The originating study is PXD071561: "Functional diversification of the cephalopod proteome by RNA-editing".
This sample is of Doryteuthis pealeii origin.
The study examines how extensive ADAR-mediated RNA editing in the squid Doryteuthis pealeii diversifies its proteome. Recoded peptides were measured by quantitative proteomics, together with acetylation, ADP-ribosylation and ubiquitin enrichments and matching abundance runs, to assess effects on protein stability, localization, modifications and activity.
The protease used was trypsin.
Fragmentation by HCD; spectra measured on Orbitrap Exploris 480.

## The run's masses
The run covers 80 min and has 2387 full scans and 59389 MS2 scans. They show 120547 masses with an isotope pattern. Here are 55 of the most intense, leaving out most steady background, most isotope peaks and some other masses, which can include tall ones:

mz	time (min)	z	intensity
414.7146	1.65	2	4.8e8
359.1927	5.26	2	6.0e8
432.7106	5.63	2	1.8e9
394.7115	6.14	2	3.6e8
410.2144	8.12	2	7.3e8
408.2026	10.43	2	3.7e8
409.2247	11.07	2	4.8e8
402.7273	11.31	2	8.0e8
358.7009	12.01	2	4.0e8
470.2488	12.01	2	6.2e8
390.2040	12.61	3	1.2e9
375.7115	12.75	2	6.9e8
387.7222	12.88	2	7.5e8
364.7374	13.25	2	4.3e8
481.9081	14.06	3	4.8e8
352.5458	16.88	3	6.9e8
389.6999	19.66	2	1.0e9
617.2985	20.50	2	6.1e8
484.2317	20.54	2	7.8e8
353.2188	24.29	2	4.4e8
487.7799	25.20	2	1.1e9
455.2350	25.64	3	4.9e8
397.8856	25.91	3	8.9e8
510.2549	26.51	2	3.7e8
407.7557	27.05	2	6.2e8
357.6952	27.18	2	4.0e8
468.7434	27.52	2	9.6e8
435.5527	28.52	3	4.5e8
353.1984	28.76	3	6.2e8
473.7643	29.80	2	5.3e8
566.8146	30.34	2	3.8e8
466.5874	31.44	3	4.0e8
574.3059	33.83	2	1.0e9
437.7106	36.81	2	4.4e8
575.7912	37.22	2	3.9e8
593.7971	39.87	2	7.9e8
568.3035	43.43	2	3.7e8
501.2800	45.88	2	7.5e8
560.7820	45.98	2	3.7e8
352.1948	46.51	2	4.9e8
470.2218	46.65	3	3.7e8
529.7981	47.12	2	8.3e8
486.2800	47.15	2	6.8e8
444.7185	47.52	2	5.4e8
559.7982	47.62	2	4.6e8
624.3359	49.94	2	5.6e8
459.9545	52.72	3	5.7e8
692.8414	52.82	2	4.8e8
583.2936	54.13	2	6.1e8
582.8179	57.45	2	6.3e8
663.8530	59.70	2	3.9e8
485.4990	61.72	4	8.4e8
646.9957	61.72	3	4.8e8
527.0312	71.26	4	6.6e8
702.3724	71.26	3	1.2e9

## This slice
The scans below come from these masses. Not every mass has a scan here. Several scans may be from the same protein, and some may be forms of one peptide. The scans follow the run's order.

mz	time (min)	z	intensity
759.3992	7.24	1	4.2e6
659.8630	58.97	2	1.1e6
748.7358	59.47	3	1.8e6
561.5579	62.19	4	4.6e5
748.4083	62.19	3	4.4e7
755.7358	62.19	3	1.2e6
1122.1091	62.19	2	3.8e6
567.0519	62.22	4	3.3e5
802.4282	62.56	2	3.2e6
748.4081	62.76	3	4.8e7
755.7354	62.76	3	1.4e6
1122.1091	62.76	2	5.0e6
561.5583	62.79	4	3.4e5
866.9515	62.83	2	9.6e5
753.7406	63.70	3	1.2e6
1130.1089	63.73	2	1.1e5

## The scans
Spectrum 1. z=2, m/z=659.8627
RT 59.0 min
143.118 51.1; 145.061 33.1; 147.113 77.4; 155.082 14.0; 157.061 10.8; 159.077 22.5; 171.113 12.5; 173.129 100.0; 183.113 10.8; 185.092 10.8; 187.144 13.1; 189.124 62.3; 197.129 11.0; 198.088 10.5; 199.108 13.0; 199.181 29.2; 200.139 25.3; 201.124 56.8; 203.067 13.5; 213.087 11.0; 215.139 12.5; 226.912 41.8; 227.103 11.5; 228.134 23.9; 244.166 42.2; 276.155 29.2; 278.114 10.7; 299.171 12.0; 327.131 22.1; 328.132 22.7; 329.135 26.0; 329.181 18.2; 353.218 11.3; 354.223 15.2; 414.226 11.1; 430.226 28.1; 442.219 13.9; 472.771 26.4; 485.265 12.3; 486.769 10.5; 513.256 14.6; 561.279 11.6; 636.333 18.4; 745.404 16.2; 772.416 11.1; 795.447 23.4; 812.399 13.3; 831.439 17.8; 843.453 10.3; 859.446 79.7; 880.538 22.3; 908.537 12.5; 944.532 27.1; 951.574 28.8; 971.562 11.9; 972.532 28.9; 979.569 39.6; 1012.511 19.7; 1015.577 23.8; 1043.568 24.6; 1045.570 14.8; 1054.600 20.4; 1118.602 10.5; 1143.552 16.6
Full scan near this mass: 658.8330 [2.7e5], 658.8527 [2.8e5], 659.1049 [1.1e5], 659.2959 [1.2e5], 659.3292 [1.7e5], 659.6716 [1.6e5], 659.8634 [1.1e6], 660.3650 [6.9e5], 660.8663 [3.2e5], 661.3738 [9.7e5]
Peptide candidates:
  TVM[Oxidation]GRIANLASGL | near certain, 99%
What each peak is:
171.113 → y2-18
173.129 → a2
183.113 → b2-18
189.124 → y2
201.124 → b2
276.155 → y3
299.171 → internal-IAN
329.181 → y4-18
430.226 → b8(2+)
486.769 → b9(2+)
561.279 → b5
745.404 → b7
795.447 → b8-64
859.446 → b8
908.537 → b9-64
944.532 → a9
971.562 → y10
972.532 → b9
979.569 → b10-64
1015.577 → a10
1043.568 → b10
1054.600 → y11-64
1118.602 → y11

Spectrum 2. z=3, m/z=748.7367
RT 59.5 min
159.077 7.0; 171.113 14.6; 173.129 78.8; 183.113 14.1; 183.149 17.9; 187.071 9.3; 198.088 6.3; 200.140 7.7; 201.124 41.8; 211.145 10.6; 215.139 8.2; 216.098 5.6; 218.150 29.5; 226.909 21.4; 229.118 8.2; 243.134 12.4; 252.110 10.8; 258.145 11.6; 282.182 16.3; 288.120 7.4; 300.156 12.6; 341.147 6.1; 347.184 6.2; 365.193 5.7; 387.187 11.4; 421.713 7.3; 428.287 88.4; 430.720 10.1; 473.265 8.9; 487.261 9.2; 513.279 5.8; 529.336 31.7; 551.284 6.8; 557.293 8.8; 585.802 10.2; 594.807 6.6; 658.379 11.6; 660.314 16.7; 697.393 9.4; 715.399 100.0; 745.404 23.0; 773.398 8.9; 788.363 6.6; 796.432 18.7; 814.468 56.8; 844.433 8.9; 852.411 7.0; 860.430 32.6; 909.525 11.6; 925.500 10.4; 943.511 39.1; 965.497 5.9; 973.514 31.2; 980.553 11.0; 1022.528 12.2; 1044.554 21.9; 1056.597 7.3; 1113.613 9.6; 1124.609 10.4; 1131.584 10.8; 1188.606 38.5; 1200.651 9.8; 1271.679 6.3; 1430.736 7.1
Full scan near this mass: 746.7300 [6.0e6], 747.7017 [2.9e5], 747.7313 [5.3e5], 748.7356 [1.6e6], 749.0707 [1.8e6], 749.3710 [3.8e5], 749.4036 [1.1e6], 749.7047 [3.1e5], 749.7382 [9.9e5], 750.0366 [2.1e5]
Peptide candidates:
  TVM[Oxidation]GRIAN[Deamidated]LASGLEVGETPIAK | near certain, 99%
What each peak is:
159.077 → internal-AS
171.113 → internal-GL
173.129 → a2
183.113 → b2-18
183.149 → internal-PI-28
187.071 → internal-AN[Deamidated]
198.088 → internal-ASG-18
200.140 → y2-18
201.124 → b2
211.145 → internal-PI
215.139 → internal-LE-28
216.098 → internal-ASG
218.150 → y2
229.118 → internal-N[Deamidated]L
243.134 → internal-LE
258.145 → internal-SGL
282.182 → internal-PIA
288.120 → internal-GET
300.156 → internal-IAN[Deamidated]
387.187 → internal-N[Deamidated]LAS
421.713 → b8-18(2+)
428.287 → y4
430.720 → b8(2+)
487.261 → b9(2+)
529.336 → y5
557.293 → b11-18(2+)
585.802 → b12-18(2+)
594.807 → b12(2+)
658.379 → y6
697.393 → y7-18
715.399 → y7
745.404 → b7
796.432 → b8-64
814.468 → y8
860.430 → b8
925.500 → y9-18
943.511 → y9
973.514 → b9
980.553 → b10-64
1044.554 → b10
1056.597 → y10
1113.613 → y11
1124.609 → b12-64
1131.584 → b11
1188.606 → b12
1200.651 → y12
1271.679 → y13
1430.736 → b14

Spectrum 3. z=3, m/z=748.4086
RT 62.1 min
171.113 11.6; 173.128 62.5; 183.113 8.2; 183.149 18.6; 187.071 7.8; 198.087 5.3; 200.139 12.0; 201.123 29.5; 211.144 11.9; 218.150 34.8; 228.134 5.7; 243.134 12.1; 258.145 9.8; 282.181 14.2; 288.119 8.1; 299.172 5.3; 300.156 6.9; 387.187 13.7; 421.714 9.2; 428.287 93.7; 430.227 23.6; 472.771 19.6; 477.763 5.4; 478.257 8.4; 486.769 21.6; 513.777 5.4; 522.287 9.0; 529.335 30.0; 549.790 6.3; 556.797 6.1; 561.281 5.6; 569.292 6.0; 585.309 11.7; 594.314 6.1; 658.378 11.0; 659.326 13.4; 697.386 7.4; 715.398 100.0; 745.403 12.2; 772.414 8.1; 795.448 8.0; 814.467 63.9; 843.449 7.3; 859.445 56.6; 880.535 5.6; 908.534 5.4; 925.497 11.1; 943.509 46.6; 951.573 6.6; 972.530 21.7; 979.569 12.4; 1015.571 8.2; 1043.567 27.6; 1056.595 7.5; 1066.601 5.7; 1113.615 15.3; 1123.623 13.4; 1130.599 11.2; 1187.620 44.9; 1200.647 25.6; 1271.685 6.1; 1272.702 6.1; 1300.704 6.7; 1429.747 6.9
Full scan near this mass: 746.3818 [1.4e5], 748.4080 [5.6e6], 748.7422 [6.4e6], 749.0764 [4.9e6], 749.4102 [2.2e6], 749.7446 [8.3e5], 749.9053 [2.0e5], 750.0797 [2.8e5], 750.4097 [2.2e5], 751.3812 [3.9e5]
Against scan 2, this peptide measures about 0.98 Da lighter. Recurring here: that scan's y6, y7, y8, y9, y10, y11, y12 and y13. Shifted by that mass, divided by the ion's charge: that scan's b8 to 859.445, b8(2+) to 430.227, b9 to 972.530, b9(2+) to 486.769, b10 to 1043.567.
Peptide candidates:
  TVM[Oxidation]GRIANLASGLEVGETPIAK | near certain, 99%
What each peak is:
171.113 → internal-GL
173.128 → a2
183.113 → b2-18
183.149 → internal-PI-28
187.071 → internal-GE
200.139 → y2-18
201.123 → b2
211.144 → internal-PI
218.150 → y2
228.134 → internal-NL
243.134 → internal-LE
258.145 → internal-SGL
282.181 → internal-PIA
288.119 → internal-GET
299.172 → internal-IAN
300.156 → internal-GLE
387.187 → internal-SGLE
421.714 → b8-17(2+)
428.287 → y4
430.227 → b8(2+)
477.763 → b9-18(2+)
478.257 → b9-17(2+)
486.769 → b9(2+)
513.777 → b10-17(2+)
522.287 → b10(2+)
529.335 → y5
556.797 → b11-18(2+)
561.281 → b5
585.309 → b12-18(2+)
594.314 → b12(2+)
658.378 → y6
697.386 → y7-18
715.398 → y7
745.403 → b7
795.448 → b8-64
814.467 → y8
859.445 → b8
908.534 → b9-64
925.497 → y9-18
943.509 → y9
972.530 → b9
979.569 → b10-64
1015.571 → a10
1043.567 → b10
1056.595 → y10
1066.601 → b11-64
1113.615 → y11
1123.623 → b12-64
1130.599 → b11
1187.620 → b12
1200.647 → y12
1271.685 → y13
1272.702 → a13
1300.704 → b13
1429.747 → b14

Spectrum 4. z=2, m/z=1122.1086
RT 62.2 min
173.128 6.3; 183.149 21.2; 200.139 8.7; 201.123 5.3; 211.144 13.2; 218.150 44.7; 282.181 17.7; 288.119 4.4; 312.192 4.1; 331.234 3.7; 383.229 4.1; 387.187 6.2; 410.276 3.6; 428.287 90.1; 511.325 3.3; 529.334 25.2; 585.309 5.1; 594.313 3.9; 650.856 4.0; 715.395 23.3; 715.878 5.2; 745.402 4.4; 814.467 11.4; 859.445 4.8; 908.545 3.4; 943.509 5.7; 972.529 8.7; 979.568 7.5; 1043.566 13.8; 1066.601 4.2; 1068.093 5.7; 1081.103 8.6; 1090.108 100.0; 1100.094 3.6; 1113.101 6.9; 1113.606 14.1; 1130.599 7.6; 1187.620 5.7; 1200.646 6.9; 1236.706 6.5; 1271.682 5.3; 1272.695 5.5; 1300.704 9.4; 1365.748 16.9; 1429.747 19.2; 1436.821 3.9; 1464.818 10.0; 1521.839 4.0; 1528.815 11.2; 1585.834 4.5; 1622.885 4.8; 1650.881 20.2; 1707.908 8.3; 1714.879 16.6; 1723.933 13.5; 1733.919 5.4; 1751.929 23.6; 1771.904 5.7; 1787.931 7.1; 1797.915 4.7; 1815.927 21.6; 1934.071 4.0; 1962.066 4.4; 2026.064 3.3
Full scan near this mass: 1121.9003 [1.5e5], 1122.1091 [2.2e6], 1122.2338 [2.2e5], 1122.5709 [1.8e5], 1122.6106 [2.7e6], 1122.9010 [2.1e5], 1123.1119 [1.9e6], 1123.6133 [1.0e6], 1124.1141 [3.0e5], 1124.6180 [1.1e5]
Same neutral mass as scan 3, in a different charge state and at about the same time. The peaks in common include that scan's y4, y5, y7, y8, y9, y11, y12 and y13.
Peptide candidates:
  TVM[Oxidation]GRIANLASGLEVGETPIAK | near certain, 99%
What each peak is:
173.128 → a2
183.149 → internal-PI-28
200.139 → y2-18
201.123 → b2
211.144 → internal-PI
218.150 → y2
282.181 → internal-PIA
288.119 → internal-GET
312.192 → internal-TPI
331.234 → y3
383.229 → internal-TPIA
387.187 → internal-SGLE
410.276 → y4-18
428.287 → y4
511.325 → y5-18
529.334 → y5
585.309 → b12-18(2+)
594.313 → b12(2+)
650.856 → b13(2+)
715.395 → y7
745.402 → b7
814.467 → y8
859.445 → b8
943.509 → y9
972.529 → b9
979.568 → b10-64
1043.566 → b10
1066.601 → b11-64
1090.108 → prec-64(2+)
1113.101 → prec-18(2+)
1113.606 → y11
1130.599 → b11
1187.620 → b12
1200.646 → y12
1236.706 → b13-64
1271.682 → y13
1272.695 → y13+i
1300.704 → b13
1365.748 → b14-64
1429.747 → b14
1464.818 → b15-64
1521.839 → b16-64
1528.815 → b15
1585.834 → b16
1650.881 → b17-64
1714.879 → b17
1751.929 → b18-64
1787.931 → a18
1797.915 → b18-18
1815.927 → b18
1962.066 → b20-64
2026.064 → b20

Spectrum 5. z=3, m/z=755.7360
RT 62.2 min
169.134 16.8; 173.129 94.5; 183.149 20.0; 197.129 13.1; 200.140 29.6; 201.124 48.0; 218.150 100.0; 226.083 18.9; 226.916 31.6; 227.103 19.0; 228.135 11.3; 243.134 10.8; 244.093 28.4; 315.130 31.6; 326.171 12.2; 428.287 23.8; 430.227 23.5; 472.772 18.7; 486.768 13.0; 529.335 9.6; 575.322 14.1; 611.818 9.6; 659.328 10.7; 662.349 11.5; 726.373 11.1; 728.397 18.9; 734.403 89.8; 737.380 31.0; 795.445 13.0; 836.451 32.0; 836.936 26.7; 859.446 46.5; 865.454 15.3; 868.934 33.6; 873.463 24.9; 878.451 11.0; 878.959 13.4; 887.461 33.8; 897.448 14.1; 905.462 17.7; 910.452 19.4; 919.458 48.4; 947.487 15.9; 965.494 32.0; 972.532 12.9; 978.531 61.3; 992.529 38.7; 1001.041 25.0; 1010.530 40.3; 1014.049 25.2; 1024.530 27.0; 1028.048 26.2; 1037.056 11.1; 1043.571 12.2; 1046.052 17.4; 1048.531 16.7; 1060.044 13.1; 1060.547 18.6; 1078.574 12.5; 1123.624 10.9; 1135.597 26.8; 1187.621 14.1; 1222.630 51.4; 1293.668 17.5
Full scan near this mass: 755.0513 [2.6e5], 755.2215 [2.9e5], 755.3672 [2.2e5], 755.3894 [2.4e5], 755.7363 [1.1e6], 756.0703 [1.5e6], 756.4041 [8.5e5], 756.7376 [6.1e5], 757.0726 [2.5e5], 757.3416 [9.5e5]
Relative to scan 3, this peptide measures about 21.98 Da heavier. Shared peaks include that scan's b8(2+), b9, b9(2+), b10, b12, y2, y4 and y5. Moved by the same mass: scan 3's y9 to 965.494, y10 to 1078.574, y11 to 1135.597, y12 to 1222.630, y13 to 1293.668.
Peptide candidates:
  TVM[Oxidation]GRIANLASGLEVGETPIAK and a sodium ion in place of a proton (+21.982 Da), position not fixed by the fragments | very likely, 90%
What each peak is:
173.129 → a2
200.140 → y2-18
201.124 → b2
218.150 → y2
228.135 → internal-NL
428.287 → y4
430.227 → b8(2+)
486.768 → b9(2+)
529.335 → y5
611.818 → y12(2+)
726.373 → b14(2+)
734.403 → prec-64(3+)
795.445 → b8-64
859.446 → b8
868.934 → b17(2+)
910.452 → b18-18(2+)
919.458 → b18(2+)
947.487 → y9-18
965.494 → y9
972.532 → b9
1024.530 → b20(2+)
1043.571 → b10
1060.044 → b21(2+)
1060.547 → b21(2+)+i
1078.574 → y10
1123.624 → b12-64
1135.597 → y11
1187.621 → b12
1222.630 → y12
1293.668 → y13

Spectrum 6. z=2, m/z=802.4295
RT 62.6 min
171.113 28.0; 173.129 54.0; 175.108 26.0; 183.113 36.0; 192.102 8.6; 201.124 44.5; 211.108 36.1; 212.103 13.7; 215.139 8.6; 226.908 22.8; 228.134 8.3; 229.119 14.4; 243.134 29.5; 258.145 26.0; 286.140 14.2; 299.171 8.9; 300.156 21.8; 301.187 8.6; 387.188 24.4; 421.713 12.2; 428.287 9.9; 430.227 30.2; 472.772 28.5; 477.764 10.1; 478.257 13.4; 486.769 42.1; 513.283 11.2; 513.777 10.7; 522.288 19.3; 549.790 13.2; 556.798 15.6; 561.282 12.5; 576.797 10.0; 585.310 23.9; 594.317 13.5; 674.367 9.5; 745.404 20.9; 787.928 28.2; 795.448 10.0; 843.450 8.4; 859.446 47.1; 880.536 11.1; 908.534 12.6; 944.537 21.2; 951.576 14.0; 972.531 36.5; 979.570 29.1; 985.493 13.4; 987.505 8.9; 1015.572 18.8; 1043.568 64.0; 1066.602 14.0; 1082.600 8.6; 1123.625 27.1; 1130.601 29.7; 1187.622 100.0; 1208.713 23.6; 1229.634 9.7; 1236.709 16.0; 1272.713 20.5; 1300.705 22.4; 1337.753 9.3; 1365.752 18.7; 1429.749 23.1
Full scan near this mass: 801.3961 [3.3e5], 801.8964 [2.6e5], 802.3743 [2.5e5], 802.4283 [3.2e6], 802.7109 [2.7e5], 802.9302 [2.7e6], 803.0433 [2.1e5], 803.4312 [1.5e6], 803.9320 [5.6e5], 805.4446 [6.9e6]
Against scan 1, the neutral mass is about 285.13 Da heavier. Shared peaks include that scan's b2, b5, b7, b8, b8(2+), b9, b9(2+) and b10.
Peptide candidates:
  TVM[Oxidation]GRIANLASGLEVG | near certain, 99%
What each peak is:
171.113 → internal-GL
173.129 → a2
175.108 → y2
183.113 → b2-18
201.124 → b2
211.108 → internal-EV-18
215.139 → internal-LE-28
228.134 → internal-NL
229.119 → internal-EV
243.134 → internal-LE
258.145 → internal-SGL
286.140 → y3-18
299.171 → internal-IAN
300.156 → internal-GLE
387.188 → internal-SGLE
421.713 → b8-17(2+)
430.227 → b8(2+)
477.764 → b9-18(2+)
478.257 → b9-17(2+)
486.769 → b9(2+)
513.283 → b10-18(2+)
513.777 → b10-17(2+)
522.288 → b10(2+)
556.798 → b11-18(2+)
561.282 → b5
585.310 → b12-18(2+)
594.317 → b12(2+)
674.367 → b6
745.404 → b7
795.448 → b8-64
859.446 → b8
908.534 → b9-64
944.537 → a9
972.531 → b9
979.570 → b10-64
1015.572 → a10
1043.568 → b10
1066.602 → b11-64
1123.625 → b12-64
1130.601 → b11
1187.622 → b12
1236.709 → b13-64
1272.713 → a13
1300.705 → b13
1365.752 → b14-64
1429.749 → b14

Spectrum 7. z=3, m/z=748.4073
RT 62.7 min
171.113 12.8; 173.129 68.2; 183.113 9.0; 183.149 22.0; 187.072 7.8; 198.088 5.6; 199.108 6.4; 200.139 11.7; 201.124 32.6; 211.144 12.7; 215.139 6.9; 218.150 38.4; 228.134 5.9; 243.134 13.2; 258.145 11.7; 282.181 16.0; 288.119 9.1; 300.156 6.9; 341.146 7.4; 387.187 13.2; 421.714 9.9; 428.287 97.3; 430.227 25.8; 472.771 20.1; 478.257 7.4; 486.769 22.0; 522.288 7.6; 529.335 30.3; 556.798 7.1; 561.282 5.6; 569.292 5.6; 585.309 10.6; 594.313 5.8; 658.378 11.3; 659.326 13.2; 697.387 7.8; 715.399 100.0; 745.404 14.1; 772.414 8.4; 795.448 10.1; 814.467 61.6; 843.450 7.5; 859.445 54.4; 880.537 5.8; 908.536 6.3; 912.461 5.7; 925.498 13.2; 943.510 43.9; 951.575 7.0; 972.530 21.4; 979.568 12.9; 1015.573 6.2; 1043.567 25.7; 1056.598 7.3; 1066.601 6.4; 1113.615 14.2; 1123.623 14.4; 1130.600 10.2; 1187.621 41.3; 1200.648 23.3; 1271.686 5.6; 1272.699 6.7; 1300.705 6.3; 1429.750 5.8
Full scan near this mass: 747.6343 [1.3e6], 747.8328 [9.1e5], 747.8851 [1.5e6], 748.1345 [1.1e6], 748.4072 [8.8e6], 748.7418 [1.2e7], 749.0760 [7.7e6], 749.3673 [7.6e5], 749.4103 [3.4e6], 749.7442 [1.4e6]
The same neutral mass as scan 4, in a different charge state. Recurring here: that scan's y4, y5, y7, y8, y9, y11, y12 and y13.
Peptide candidates:
  TVM[Oxidation]GRIANLASGLEVGETPIAK | near certain, 99%
What each peak is:
171.113 → internal-GL
173.129 → a2
183.113 → b2-18
183.149 → internal-PI-28
187.072 → internal-GE
199.108 → internal-TP
200.139 → y2-18
201.124 → b2
211.144 → internal-PI
215.139 → internal-LE-28
218.150 → y2
228.134 → internal-NL
243.134 → internal-LE
258.145 → internal-SGL
282.181 → internal-PIA
288.119 → internal-GET
300.156 → internal-GLE
387.187 → internal-SGLE
421.714 → b8-17(2+)
428.287 → y4
430.227 → b8(2+)
478.257 → b9-17(2+)
486.769 → b9(2+)
522.288 → b10(2+)
529.335 → y5
556.798 → b11-18(2+)
561.282 → b5
585.309 → b12-18(2+)
594.313 → b12(2+)
658.378 → y6
697.387 → y7-18
715.399 → y7
745.404 → b7
795.448 → b8-64
814.467 → y8
859.445 → b8
908.536 → b9-64
925.498 → y9-18
943.510 → y9
972.530 → b9
979.568 → b10-64
1015.573 → a10
1043.567 → b10
1056.598 → y10
1066.601 → b11-64
1113.615 → y11
1123.623 → b12-64
1130.600 → b11
1187.621 → b12
1200.648 → y12
1271.686 → y13
1272.699 → y13+i
1300.705 → b13
1429.750 → b14

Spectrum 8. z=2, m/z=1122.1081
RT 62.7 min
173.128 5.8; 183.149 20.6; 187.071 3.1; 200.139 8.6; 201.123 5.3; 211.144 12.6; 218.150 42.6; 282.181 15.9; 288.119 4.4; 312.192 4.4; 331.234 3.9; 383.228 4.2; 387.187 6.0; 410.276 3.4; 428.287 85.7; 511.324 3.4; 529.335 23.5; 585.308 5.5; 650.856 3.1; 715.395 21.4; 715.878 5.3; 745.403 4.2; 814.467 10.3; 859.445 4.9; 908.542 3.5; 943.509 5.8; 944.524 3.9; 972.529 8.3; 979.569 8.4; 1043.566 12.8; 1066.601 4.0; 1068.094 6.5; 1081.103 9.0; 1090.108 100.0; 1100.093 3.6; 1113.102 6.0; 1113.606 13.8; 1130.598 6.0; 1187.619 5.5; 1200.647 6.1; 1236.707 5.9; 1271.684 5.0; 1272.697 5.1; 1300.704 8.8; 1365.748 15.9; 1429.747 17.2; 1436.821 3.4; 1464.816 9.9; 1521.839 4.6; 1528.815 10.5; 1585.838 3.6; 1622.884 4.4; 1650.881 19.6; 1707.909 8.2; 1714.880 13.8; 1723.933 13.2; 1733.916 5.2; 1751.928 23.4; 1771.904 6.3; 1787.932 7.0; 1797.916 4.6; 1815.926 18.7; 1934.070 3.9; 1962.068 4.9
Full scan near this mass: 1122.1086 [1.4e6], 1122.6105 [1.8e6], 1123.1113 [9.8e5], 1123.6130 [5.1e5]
The same precursor as scan 4. Recurring here: scan 4's y4, y5, y7, y8, y9, y11, y12 and y13.
Peptide candidates:
  TVM[Oxidation]GRIANLASGLEVGETPIAK | near certain, 99%
What each peak is:
173.128 → a2
183.149 → internal-PI-28
187.071 → internal-GE
200.139 → y2-18
201.123 → b2
211.144 → internal-PI
218.150 → y2
282.181 → internal-PIA
288.119 → internal-GET
312.192 → internal-TPI
331.234 → y3
383.228 → internal-TPIA
387.187 → internal-SGLE
410.276 → y4-18
428.287 → y4
511.324 → y5-18
529.335 → y5
585.308 → b12-18(2+)
650.856 → b13(2+)
715.395 → y7
745.403 → b7
814.467 → y8
859.445 → b8
943.509 → y9
972.529 → b9
979.569 → b10-64
1043.566 → b10
1066.601 → b11-64
1090.108 → prec-64(2+)
1113.102 → prec-18(2+)
1113.606 → y11
1130.598 → b11
1187.619 → b12
1200.647 → y12
1236.707 → b13-64
1271.684 → y13
1272.697 → y13+i
1300.704 → b13
1365.748 → b14-64
1429.747 → b14
1464.816 → b15-64
1521.839 → b16-64
1528.815 → b15
1585.838 → b16
1650.881 → b17-64
1714.880 → b17
1751.928 → b18-64
1787.932 → a18
1797.916 → b18-18
1815.926 → b18
1962.068 → b20-64

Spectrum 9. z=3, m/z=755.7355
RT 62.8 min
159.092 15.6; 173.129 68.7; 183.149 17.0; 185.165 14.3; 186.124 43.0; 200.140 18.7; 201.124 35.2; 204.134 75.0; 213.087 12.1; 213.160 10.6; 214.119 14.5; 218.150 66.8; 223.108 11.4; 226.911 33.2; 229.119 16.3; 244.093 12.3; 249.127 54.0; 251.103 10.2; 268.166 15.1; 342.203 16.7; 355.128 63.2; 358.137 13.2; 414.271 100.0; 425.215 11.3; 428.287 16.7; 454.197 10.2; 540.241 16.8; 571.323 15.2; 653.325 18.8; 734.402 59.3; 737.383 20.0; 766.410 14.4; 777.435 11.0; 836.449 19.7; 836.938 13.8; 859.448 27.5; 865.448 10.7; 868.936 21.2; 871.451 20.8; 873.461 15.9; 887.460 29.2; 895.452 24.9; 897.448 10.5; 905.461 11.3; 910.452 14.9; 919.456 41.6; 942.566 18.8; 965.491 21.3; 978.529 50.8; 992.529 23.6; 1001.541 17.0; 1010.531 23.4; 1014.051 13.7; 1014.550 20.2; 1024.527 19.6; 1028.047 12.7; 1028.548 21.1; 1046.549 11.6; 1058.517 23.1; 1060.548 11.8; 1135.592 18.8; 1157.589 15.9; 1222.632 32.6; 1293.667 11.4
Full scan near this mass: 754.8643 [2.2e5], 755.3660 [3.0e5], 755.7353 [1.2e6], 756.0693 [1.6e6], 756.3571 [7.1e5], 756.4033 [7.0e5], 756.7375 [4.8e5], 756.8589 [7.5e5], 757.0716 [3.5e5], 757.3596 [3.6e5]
The same neutral mass and time as scan 5, whose b18(2+), b20(2+), y2, y4, y9, y11, y12 and y13 recur. So this is probably the same peptide, though this scan can't settle it alone.
Peptide candidates: unidentified

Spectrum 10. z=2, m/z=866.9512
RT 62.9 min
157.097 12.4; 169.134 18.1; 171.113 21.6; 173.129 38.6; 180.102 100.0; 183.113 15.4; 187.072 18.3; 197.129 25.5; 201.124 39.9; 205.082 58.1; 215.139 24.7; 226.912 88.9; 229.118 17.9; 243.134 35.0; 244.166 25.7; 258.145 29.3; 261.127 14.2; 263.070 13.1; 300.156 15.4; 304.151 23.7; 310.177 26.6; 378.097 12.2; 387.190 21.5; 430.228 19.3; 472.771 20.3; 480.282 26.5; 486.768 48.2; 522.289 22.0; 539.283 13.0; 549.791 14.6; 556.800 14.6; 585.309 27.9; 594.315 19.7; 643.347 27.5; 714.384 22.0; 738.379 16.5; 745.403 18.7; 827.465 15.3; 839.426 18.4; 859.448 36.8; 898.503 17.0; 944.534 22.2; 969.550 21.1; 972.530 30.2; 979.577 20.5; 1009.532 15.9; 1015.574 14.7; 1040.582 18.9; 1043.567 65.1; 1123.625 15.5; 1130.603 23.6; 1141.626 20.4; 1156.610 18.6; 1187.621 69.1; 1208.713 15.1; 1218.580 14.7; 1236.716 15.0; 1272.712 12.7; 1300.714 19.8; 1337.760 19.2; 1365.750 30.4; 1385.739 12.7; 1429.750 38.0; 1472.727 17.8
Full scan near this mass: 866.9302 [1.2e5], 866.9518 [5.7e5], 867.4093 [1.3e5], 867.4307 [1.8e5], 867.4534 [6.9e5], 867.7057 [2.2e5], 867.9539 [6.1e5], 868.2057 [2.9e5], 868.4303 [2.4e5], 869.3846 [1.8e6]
Relative to scan 6, the neutral mass is about 129.04 Da heavier. Recurring here: that scan's b9(2+), b10, b10(2+), b11, b12, b12(2+), b13 and b14. Shifted by that mass: that scan's y2 to 304.151 (y3 here).
Peptide candidates:
  TVM[Oxidation]GRIANLASGLEVGE | near certain, 99%
What each peak is:
157.097 → internal-VG
171.113 → internal-GL
173.129 → a2
183.113 → b2-18
187.072 → y2-18
201.124 → b2
205.082 → y2
215.139 → internal-LE-28
229.118 → internal-EV
243.134 → internal-LE
258.145 → internal-SGL
300.156 → internal-GLE
304.151 → y3
387.190 → internal-SGLE
430.228 → b8(2+)
486.768 → b9(2+)
522.289 → b10(2+)
556.800 → b11-18(2+)
585.309 → b12-18(2+)
594.315 → b12(2+)
745.403 → b7
859.448 → b8
944.534 → a9
972.530 → b9
1015.574 → a10
1043.567 → b10
1123.625 → b12-64
1130.603 → b11
1187.621 → b12
1272.712 → a13
1300.714 → b13
1365.750 → b14-64
1385.739 → y14
1429.750 → b14

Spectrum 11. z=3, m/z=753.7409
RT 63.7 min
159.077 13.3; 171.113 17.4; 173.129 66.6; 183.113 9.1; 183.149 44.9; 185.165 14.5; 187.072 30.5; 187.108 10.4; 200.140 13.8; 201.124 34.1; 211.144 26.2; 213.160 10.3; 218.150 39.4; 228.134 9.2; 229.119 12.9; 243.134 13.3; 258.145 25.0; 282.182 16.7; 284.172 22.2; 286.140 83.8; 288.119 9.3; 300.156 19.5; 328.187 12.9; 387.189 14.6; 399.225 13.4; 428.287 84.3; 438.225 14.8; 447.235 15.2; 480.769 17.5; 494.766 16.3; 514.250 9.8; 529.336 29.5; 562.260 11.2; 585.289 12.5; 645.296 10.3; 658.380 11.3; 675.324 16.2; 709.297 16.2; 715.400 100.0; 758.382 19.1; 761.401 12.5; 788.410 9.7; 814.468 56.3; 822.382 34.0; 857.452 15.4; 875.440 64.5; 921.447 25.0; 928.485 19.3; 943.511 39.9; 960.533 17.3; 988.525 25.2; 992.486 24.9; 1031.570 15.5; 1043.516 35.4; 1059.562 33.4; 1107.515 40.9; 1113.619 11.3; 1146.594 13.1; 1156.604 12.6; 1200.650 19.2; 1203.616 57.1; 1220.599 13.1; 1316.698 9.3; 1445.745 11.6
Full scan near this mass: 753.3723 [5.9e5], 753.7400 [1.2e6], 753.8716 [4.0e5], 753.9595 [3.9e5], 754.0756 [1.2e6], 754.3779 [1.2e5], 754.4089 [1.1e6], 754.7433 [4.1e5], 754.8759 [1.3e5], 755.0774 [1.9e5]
Compared with scan 3, the neutral mass is about 16.00 Da heavier. The peaks in common include scan 3's y4, y5, y6, y7, y8, y9, y11 and y12. Shifted by that mass, divided by the ion's charge: that scan's b7 to 761.401, b8 to 875.440, b8(2+) to 438.225, b9 to 988.525, b9(2+) to 494.766.
Peptide candidates:
  TVM[Dioxidation]GRIANLASGLEVGETPIAK | very likely, 85%
What each peak is:
159.077 → internal-AS
171.113 → internal-GL
173.129 → a2
183.113 → b2-18
183.149 → internal-PI-28
187.072 → internal-GE
200.140 → y2-18
201.124 → b2
211.144 → internal-PI
218.150 → y2
228.134 → internal-NL
229.119 → internal-EV
243.134 → internal-LE
258.145 → internal-SGL
282.182 → internal-PIA
286.140 → internal-EVG
288.119 → internal-GET
300.156 → internal-GLE
387.189 → internal-SGLE
399.225 → y8-17(2+)
428.287 → y4
438.225 → b8(2+)
494.766 → b9(2+)
529.336 → y5
658.380 → y6
715.400 → y7
761.401 → b7
814.468 → y8
875.440 → b8
943.511 → y9
960.533 → a9
988.525 → b9
1031.570 → a10
1059.562 → b10
1113.619 → y11
1146.594 → b11
1200.650 → y12
1203.616 → b12
1316.698 → b13
1445.745 → b14

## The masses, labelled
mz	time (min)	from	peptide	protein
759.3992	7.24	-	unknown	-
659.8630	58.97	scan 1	TVM[Oxidation]GRIANLASGL	Sodium/potassium-transporting ATPase subunit alpha (A4LAB2)
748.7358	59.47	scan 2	TVM[Oxidation]GRIAN[Deamidated]LASGLEVGETPIAK	Sodium/potassium-transporting ATPase subunit alpha (A4LAB2)
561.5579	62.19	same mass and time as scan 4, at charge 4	TVM[Oxidation]GRIANLASGLEVGETPIAK	Sodium/potassium-transporting ATPase subunit alpha (A4LAB2)
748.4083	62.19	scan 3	TVM[Oxidation]GRIANLASGLEVGETPIAK	Sodium/potassium-transporting ATPase subunit alpha (A4LAB2)
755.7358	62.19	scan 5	TVM[Oxidation]GRIANLASGLEVGETPIAK, carrying a sodium ion in place of a proton (+21.982 Da) at an undetermined site	Sodium/potassium-transporting ATPase subunit alpha (A4LAB2)
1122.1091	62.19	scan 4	TVM[Oxidation]GRIANLASGLEVGETPIAK	Sodium/potassium-transporting ATPase subunit alpha (A4LAB2)
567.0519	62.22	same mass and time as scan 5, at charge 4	TVM[Oxidation]GRIANLASGLEVGETPIAK with a sodium ion in place of a proton (+21.982 Da) (unlocalised)	Sodium/potassium-transporting ATPase subunit alpha (A4LAB2)
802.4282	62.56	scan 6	TVM[Oxidation]GRIANLASGLEVG	Sodium/potassium-transporting ATPase subunit alpha (A4LAB2)
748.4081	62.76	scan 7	TVM[Oxidation]GRIANLASGLEVGETPIAK	Sodium/potassium-transporting ATPase subunit alpha (A4LAB2)
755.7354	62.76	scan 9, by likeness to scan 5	TVM[Oxidation]GRIANLASGLEVGETPIAK and a sodium ion in place of a proton (+21.982 Da), position not fixed by the fragments	Sodium/potassium-transporting ATPase subunit alpha (A4LAB2)
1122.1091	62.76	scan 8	TVM[Oxidation]GRIANLASGLEVGETPIAK	Sodium/potassium-transporting ATPase subunit alpha (A4LAB2)
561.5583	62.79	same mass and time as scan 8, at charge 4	TVM[Oxidation]GRIANLASGLEVGETPIAK	Sodium/potassium-transporting ATPase subunit alpha (A4LAB2)
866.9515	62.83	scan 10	TVM[Oxidation]GRIANLASGLEVGE	Sodium/potassium-transporting ATPase subunit alpha (A4LAB2)
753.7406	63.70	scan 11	TVM[Dioxidation]GRIANLASGLEVGETPIAK	Sodium/potassium-transporting ATPase subunit alpha (A4LAB2)
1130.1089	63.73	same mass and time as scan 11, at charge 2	TVM[Dioxidation]GRIANLASGLEVGETPIAK	Sodium/potassium-transporting ATPase subunit alpha (A4LAB2)

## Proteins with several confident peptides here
- Scans 1, 2, 3, 4, 5, 6, 7, 8, 10 and 11: 4 peptides of Sodium/potassium-transporting ATPase subunit alpha (A4LAB2, Doryteuthis pealeii). These scans cover residues 270-291 of its 1028 residues.